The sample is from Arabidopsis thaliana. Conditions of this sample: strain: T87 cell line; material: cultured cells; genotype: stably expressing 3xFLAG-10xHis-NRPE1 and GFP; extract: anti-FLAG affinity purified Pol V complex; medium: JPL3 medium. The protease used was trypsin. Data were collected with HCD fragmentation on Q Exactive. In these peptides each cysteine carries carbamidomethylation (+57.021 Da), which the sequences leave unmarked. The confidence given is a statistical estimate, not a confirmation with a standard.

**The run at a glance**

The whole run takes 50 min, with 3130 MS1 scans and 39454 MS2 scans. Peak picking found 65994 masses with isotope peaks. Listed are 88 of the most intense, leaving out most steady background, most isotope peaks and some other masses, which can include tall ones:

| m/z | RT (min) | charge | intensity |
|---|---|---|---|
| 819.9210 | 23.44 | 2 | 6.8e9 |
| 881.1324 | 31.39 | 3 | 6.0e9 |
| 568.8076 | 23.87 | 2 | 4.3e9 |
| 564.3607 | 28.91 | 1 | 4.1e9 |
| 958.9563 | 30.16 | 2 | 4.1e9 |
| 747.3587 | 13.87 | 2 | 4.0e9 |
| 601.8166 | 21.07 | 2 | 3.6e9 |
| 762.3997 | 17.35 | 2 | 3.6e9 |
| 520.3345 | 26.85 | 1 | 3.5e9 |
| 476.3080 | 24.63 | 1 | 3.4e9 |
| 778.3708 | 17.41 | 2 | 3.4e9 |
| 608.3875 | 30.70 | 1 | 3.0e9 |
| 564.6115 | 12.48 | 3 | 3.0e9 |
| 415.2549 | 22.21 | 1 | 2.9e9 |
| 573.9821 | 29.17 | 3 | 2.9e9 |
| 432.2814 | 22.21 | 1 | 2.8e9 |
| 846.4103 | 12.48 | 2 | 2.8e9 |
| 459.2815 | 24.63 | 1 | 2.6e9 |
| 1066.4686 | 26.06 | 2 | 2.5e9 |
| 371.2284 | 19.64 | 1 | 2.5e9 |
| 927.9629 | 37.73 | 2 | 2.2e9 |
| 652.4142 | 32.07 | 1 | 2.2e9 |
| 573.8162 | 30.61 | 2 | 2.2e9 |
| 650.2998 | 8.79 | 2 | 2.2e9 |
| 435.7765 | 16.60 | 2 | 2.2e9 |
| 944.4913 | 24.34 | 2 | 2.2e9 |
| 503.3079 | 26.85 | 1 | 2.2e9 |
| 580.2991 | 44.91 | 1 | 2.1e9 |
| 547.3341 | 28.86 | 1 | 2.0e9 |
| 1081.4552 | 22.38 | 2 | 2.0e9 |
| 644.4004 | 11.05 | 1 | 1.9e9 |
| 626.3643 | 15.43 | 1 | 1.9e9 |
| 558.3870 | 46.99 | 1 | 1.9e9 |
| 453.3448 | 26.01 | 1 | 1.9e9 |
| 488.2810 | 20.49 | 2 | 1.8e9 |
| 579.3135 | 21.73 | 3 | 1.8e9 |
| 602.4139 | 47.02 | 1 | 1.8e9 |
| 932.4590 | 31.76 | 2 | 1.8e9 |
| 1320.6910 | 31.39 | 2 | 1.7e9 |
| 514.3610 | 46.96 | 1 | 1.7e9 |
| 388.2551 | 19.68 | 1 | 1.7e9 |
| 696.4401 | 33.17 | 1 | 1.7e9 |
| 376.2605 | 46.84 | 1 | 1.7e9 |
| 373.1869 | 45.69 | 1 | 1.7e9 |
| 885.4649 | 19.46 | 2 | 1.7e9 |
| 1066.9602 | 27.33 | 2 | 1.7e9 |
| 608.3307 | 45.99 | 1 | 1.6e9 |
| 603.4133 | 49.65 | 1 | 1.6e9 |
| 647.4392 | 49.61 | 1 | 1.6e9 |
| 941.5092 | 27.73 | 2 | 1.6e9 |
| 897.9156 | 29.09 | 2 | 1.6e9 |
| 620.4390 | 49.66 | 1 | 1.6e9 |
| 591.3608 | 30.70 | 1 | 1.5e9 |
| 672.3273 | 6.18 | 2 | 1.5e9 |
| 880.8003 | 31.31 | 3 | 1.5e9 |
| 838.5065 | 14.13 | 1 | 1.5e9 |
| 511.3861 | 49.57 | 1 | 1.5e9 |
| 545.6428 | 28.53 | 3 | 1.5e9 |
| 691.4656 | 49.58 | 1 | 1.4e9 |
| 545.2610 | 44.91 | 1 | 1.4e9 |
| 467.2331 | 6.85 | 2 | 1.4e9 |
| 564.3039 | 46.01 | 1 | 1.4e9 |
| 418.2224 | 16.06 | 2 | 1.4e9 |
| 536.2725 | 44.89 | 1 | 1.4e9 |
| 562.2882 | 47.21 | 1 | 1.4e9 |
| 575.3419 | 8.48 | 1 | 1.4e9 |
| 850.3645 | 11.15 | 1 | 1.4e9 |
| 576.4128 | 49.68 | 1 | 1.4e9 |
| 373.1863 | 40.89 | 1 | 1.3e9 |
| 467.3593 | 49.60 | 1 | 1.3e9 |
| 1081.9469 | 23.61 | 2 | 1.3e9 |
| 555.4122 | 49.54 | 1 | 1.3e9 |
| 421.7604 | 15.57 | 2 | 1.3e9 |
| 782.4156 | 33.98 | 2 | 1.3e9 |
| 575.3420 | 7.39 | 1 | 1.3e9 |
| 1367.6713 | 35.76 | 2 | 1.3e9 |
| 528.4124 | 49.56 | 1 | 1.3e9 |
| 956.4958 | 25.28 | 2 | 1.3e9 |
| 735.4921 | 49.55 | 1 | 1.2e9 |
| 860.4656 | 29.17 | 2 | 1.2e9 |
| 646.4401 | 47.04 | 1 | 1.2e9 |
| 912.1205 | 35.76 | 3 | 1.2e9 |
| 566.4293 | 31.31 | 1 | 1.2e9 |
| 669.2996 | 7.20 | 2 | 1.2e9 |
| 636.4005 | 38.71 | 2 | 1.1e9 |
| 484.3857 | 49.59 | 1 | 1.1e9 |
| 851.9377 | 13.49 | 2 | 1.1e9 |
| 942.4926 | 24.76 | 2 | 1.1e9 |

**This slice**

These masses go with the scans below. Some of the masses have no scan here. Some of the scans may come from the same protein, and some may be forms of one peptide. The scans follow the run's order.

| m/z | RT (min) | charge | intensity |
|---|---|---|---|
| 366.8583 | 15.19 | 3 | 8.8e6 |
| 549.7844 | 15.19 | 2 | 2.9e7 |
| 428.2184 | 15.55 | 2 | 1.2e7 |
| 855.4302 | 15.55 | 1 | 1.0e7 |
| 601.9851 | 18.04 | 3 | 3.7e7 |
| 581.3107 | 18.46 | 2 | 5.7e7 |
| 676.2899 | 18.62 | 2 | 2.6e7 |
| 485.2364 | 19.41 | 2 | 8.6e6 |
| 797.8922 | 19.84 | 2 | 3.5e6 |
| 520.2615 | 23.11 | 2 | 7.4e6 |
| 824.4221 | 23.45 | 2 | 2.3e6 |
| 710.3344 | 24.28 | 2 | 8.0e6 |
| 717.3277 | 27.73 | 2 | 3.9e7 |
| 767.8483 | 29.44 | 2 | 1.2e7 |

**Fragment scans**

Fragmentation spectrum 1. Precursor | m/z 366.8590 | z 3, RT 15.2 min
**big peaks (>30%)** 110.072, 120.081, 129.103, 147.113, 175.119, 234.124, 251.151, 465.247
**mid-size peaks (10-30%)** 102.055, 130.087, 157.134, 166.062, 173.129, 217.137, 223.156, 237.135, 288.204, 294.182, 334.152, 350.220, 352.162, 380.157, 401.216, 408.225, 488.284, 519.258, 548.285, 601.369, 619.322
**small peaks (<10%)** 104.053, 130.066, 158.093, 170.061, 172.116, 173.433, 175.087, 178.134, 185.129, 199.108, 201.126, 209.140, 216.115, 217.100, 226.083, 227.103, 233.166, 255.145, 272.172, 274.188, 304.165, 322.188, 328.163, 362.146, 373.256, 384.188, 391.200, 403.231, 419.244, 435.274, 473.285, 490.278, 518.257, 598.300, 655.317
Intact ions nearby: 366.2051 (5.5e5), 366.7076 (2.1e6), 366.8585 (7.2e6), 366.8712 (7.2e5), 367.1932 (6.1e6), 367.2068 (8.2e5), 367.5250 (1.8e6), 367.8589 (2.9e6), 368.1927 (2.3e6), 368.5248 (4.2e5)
Marked peaks:
ion	m/z
y1 +K	147.113
y2 +F	294.182
y3 +N	408.225
b2 +LH	251.151
b3 +V	350.220
b4 +D	465.247
y1-H2O	129.103
y1-NH3	130.087
y3-NH3	391.200
y4-H2O	519.258
a2	223.156
int PE-CO	199.108
int HV-CO	209.140
int PE	227.103
int HV	237.135
int HVD	352.162
immonium E	102.055
immonium H	110.072
immonium F	120.081
Matches:
1) LHVDPENFK (prob. 99%)

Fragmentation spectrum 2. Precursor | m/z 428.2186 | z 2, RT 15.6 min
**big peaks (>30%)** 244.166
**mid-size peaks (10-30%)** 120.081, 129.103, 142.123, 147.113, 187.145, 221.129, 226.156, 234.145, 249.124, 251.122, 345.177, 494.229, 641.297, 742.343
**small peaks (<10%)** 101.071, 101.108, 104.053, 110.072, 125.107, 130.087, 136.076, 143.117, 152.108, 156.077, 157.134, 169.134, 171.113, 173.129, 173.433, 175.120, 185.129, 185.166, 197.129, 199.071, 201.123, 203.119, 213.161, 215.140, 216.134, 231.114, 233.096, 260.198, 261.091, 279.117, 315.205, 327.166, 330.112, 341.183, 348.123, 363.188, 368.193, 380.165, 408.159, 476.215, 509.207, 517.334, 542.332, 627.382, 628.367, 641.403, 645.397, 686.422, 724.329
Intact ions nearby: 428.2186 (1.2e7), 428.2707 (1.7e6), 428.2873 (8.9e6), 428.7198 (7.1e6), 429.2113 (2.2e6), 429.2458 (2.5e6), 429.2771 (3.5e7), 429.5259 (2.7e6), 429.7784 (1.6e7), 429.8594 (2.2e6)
Marked peaks:
ion	m/z
y1 +K	147.113
y2 +S	234.145
y3 +E	363.188
y4 +M	494.229
y5 +F	641.297
y6 +T	742.343
b2 +IT	215.140
y1-H2O	129.103
y1-NH3	130.087
y2-H2O	216.134
y3-H2O	345.177
y4-H2O	476.215
y6-H2O	724.329
b2-H2O	197.129
a2	187.145
int MES-H2O	330.112
int MES	348.123
int TFM	380.165
int FME	408.159
int TFME	509.207
immonium K	101.108
immonium M	104.053
immonium F	120.081
Matches:
1) ITFMESK (prob. 99%)

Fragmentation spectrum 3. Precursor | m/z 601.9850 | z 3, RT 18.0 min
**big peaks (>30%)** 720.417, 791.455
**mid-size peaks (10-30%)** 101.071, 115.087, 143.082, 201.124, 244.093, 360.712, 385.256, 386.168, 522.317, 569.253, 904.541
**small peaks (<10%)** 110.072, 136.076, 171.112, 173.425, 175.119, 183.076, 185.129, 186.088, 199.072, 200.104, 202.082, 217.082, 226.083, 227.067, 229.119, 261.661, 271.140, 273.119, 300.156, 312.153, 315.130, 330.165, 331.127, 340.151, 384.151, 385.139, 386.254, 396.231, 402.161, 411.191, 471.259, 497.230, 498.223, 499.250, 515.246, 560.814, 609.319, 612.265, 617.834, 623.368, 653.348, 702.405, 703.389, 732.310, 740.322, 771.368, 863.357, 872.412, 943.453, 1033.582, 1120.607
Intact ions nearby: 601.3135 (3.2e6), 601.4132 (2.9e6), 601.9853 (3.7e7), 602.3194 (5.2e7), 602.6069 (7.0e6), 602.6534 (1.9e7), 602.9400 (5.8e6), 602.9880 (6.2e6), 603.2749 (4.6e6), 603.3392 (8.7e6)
Marked peaks:
ion	m/z
y1 +R	175.119
y3 +PI	385.256
y4 +H	522.317
y4^2+	261.661
y5 +T	623.368
y6 +P	720.417
y6^2+	360.712
y7 +A	791.455
y7^2+	396.231
y8 +L	904.541
y9 +E	1033.582
y10 +S	1120.607
y10^2+	560.814
y11^2+ +N	617.834
y12^2+ +A	653.348
b2 +AA	143.082
b3 +Q	271.140
b4 +D	386.168
b5 +I	499.250
b8 +ANS	771.368
y6-H2O	702.405
y6-NH3	703.389
y11-NH3^2+	609.319
a2	115.087
a5	471.259
int IA	185.129
int AN	186.088
int SE-H2O	199.072
int AQ	200.104
int DI-CO	201.124
int NS	202.082
int SE	217.082
int DI	229.119
int QD	244.093
int ANS	273.119
int DIA	300.156
int AQD	315.130
int SEL	330.165
int NSE	331.127
int ANSE	402.161
immonium Q	101.071
immonium H	110.072
Matches:
1) AAQDIANSELAPTHPIR (prob. 99%)

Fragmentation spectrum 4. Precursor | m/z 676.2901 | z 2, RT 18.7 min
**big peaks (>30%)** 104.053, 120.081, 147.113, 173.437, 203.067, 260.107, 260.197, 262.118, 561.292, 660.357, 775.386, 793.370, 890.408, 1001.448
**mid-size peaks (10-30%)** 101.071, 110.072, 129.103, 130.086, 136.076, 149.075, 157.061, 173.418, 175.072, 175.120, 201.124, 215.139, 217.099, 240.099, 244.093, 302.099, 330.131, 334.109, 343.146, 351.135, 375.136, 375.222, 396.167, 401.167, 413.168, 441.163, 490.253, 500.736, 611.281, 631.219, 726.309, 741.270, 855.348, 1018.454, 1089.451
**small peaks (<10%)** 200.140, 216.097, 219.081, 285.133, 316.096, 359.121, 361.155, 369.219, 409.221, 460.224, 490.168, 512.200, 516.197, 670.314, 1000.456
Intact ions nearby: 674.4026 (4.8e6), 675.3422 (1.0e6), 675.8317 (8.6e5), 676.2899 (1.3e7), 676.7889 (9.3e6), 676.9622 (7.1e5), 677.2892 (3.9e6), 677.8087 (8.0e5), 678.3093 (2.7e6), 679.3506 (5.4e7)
Marked peaks:
ion	m/z
y1 +K	147.113
y2 +I	260.197
y3 +D	375.222
y4 +D	490.253
y5 +A	561.292
y6 +V	660.357
y7 +D	775.386
y8 +D	890.408
y9 +Q	1018.454
b2 +SD	203.067
b3 +M	334.109
y1-H2O	129.103
y1-NH3	130.086
y9-H2O	1000.456
y9-NH3	1001.448
y9-H2O^2+	500.736
b3-H2O	316.096
a2	175.072
int QD-CO	216.097
int QD	244.093
int MQ	260.107
int ADD	302.099
int DDV	330.131
int QDD	359.121
int DMQ	375.136
int DDVA	401.167
immonium Q	101.071
immonium M	104.053
Matches:
1) SDMQDDVADDIK (prob. 99%)

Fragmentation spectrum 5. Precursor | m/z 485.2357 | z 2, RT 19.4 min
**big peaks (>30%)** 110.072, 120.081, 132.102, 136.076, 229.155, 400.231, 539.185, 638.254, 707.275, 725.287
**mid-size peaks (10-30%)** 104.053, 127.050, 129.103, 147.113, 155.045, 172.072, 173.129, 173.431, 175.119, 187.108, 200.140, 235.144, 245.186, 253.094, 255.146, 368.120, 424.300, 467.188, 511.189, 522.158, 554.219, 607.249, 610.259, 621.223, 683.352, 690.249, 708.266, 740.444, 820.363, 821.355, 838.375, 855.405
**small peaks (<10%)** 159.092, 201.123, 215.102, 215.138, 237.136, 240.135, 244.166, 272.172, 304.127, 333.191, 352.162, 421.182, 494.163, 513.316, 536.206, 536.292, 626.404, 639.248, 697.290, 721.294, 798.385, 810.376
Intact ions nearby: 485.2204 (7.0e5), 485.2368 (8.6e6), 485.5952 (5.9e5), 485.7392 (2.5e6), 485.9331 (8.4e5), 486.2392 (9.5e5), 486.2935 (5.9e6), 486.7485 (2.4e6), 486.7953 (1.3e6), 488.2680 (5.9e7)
Marked peaks:
ion	m/z
y1 +I	132.102
y2 +L	245.186
b2 +GN	172.072
b5 +DDH	539.185
b6 +V	638.254
b7 +S	725.287
b8 +L	838.375
b2-NH3	155.045
b5-NH3	522.158
b6-NH3	621.223
b7-H2O	707.275
b7-NH3	708.266
b8-H2O	820.363
a5	511.189
a6	610.259
a7	697.290
a8	810.376
int DHV	352.162
int DDH	368.120
int DDHV	467.188
immonium H	110.072
Matches:
1) GNDDHVSLI (prob. 65%)
2) GNDDHVSII (prob. 30%)
These differ only by I and L, which have the same mass.

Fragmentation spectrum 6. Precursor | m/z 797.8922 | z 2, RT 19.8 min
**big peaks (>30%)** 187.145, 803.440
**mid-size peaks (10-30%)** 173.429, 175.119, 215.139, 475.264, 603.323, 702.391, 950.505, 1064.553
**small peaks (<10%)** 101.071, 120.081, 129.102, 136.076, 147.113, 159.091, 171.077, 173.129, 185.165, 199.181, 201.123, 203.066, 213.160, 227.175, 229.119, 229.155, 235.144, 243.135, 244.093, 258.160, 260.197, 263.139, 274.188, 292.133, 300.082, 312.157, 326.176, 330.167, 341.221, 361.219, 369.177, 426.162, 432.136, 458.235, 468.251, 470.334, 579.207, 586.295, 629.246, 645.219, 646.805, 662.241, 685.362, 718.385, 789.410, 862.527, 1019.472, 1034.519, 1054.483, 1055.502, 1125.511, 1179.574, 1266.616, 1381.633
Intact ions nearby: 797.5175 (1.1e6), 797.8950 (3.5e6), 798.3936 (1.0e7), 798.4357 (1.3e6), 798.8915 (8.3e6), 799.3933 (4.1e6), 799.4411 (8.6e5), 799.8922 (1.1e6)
Marked peaks:
ion	m/z
y1 +R	175.119
y2 +V	274.188
y10	1054.483
y11 +A	1125.511
b2 +LI	227.175
b3 +N	341.221
b7	685.362
a2	199.181
immonium F	120.081
Matches:
1) LINEAGSSGDFETVR (prob. 90%)

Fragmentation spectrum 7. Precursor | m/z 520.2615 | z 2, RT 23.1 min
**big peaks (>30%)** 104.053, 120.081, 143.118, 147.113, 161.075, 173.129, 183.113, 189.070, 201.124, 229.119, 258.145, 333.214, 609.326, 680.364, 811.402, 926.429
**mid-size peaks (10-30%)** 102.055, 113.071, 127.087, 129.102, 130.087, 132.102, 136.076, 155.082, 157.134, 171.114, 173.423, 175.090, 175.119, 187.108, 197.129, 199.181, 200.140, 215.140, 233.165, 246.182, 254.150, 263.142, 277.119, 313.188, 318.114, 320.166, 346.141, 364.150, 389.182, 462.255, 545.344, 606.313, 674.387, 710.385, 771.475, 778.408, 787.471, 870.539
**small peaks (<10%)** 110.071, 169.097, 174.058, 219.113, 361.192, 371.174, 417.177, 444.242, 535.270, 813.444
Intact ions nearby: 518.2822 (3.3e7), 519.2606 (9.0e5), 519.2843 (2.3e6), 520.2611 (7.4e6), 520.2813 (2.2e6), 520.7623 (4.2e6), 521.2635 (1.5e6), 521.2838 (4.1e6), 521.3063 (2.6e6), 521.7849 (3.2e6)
Marked peaks:
ion	m/z
y1 +K	147.113
y2 +V	246.182
y3 +S	333.214
y4 +E	462.255
y5 +F	609.326
y6 +A	680.364
y7 +M	811.402
y8 +D	926.429
b2 +LD	229.119
y1-H2O	129.102
y1-NH3	130.087
y4-H2O	444.242
a2	201.124
int SV-H2O	169.097
int SV	187.108
int AF	219.113
int FE	277.119
int DMA	318.114
int FES-H2O	346.141
int FES	364.150
immonium E	102.055
immonium M	104.053
immonium F	120.081
Matches:
1) LDMAFESVK (prob. 99%)
Likely co-fragmented peptide: GPVLESIVAR (2+, m/z 520.81): b2 155.082, y1 175.119, b3 254.150, y5 545.344, y6 674.387, y7 787.471

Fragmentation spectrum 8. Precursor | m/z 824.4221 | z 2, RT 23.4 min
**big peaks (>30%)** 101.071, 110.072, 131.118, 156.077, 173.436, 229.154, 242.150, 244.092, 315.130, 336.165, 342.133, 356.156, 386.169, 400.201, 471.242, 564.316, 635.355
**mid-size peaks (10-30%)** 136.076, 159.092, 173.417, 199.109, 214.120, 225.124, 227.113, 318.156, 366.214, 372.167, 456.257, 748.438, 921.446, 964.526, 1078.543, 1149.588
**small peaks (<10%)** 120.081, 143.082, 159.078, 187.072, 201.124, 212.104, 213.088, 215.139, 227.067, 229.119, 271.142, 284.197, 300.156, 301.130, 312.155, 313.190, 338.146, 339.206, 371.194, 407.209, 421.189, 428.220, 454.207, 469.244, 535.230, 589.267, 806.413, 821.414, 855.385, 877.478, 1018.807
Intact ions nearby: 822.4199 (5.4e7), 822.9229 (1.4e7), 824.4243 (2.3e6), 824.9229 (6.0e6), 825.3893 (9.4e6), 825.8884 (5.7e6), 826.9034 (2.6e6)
Against scan 3, this peptide measures about 156.10 Da lighter. Shared peaks include scan 3's b2, b3 and b4. Shifted by that mass: scan 3's y3 to 229.154 (y2 here), y4 to 366.214 (y3 here), y6 to 564.316 (y5 here), y7 to 635.355 (y6 here), y8 to 748.438 (y7 here).
Marked peaks:
ion	m/z
y2 +PI	229.154
y3 +H	366.214
y5 +PT	564.316
y6 +A	635.355
y7 +L	748.438
y8 +E	877.478
y9 +S	964.526
y10 +N	1078.543
y11 +A	1149.588
b2 +AA	143.082
b3 +Q	271.142
b4 +D	386.169
int DIA	300.156
int AQD	315.130
int PTH-H2O	318.156
int PTH	336.165
immonium Q	101.071
immonium H	110.072
Matches:
1) AAQDIANSELAPTHPI (prob. 99%)

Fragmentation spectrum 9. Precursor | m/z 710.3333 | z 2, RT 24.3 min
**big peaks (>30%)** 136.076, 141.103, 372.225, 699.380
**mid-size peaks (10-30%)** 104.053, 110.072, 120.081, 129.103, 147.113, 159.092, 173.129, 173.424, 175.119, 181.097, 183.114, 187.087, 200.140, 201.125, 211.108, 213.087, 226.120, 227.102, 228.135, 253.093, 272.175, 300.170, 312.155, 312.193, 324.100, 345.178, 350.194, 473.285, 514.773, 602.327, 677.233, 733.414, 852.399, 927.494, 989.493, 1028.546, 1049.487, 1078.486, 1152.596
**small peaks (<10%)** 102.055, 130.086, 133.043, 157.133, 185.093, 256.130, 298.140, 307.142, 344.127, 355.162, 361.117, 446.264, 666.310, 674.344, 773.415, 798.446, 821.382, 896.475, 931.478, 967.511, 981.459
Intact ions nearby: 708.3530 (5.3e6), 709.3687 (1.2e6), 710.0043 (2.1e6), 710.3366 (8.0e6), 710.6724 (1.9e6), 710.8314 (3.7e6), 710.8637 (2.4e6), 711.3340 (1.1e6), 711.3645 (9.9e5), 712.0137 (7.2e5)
Marked peaks:
ion	m/z
y1 +K	147.113
y4 +LEG	446.264
y7 +SSL	733.414
y8 +Y	896.475
y9 +A	967.511
b2 +YC	324.100
y1-H2O	129.103
y1-NH3	130.086
immonium E	102.055
immonium C(cam)	133.043
immonium Y	136.076
Matches:
1) YCEAYSSLLEGK (prob. 90%)

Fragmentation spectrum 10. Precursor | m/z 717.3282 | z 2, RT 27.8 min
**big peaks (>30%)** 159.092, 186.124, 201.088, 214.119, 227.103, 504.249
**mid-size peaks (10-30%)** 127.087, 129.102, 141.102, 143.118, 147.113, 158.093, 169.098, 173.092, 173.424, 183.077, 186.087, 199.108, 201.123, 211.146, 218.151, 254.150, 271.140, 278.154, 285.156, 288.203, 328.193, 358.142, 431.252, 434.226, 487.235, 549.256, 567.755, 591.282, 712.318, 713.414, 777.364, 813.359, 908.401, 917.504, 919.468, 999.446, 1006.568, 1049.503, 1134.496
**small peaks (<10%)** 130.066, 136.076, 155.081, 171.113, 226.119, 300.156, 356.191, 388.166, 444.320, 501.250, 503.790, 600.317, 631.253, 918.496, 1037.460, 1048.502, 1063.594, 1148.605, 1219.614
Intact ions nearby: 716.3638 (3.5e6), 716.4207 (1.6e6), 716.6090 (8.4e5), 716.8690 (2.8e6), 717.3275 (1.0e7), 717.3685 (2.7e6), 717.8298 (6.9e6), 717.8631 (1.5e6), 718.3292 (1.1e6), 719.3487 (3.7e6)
Marked peaks:
ion	m/z
y1 +K	147.113
y2 +M	278.154
y4 +PE	504.249
y5 +S	591.282
y6 +W	777.364
y7 +M	908.401
y8 +E	1037.460
y9 +P	1134.496
y9^2+	567.755
b2 +EA	201.088
b3 +V	300.156
y1-H2O	129.102
b2-H2O	183.077
a2	173.092
int PEM	358.142
int PEMWS	631.253
immonium W	159.092
Matches:
1) EAVPEMWSPEMK (prob. 99%)

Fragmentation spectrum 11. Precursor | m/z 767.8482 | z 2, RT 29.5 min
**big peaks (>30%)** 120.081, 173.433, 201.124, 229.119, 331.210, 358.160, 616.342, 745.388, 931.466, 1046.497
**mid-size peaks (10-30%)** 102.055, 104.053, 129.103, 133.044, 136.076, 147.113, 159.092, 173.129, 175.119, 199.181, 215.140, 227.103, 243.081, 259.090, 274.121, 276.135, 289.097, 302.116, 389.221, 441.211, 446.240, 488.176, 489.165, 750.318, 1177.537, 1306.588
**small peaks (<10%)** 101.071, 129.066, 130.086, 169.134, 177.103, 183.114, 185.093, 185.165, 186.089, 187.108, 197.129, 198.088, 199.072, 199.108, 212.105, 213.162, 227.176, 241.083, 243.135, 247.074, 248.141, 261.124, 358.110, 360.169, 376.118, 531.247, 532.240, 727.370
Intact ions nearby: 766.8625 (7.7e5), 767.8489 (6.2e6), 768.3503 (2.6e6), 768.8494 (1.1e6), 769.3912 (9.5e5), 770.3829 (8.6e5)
Marked peaks:
ion	m/z
y1 +R	175.119
y3 +GV	331.210
y4 +D	446.240
y6 +GI	616.342
y7 +E	745.388
y8 +W	931.466
y9 +D	1046.497
y10 +M	1177.537
y11 +E	1306.588
b2 +VE	229.119
b3 +E	358.160
y7-H2O	727.370
a2	201.124
int MD	247.074
int DW-CO	274.121
int DW	302.116
int EMD-H2O	358.110
int EMD	376.118
int DWEG	488.176
immonium E	102.055
immonium M	104.053
immonium W	159.092
Matches:
1) VEEMDWEGIDGVR (prob. 99%)

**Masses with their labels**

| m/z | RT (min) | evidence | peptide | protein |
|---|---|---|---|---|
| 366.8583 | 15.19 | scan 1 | LHVDPENFK | HBB of Bos taurus (or a close relative), a contaminant |
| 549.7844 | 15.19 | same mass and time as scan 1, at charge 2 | LHVDPENFK | HBB of Bos taurus (or a close relative), a contaminant |
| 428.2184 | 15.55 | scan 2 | ITFMESK | NLP3 |
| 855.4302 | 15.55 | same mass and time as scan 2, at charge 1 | ITFMESK | NLP3 |
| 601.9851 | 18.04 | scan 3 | AAQDIANSELAPTHPIR | GRF1 |
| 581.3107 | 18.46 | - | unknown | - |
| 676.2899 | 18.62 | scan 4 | SDMQDDVADDIK | GRF1 |
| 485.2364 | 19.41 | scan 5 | GNDDHVSLI (I or L uncertain) | GRF1 (or a close relative) |
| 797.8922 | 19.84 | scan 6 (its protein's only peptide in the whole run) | LINEAGSSGDFETVR | At2g40240 (rests on one peptide) |
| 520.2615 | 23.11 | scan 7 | LDMAFESVK | TYRAAT2 |
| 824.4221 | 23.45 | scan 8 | AAQDIANSELAPTHPI | GRF1 |
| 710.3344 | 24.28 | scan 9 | YCEAYSSLLEGK | DRP3A |
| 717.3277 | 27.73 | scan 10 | EAVPEMWSPEMK | AHB1 |
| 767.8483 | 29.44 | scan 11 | VEEMDWEGIDGVR | SEC23F |

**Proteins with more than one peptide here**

- Scans 3, 4, 5 and 8: 4 peptides of 14-3-3-like protein GF14 chi (GRF1, P42643). These scans cover residues 82-90, 162-178 and 241-252 of its 267 residues. 1 of the peptides could also come from a close relative.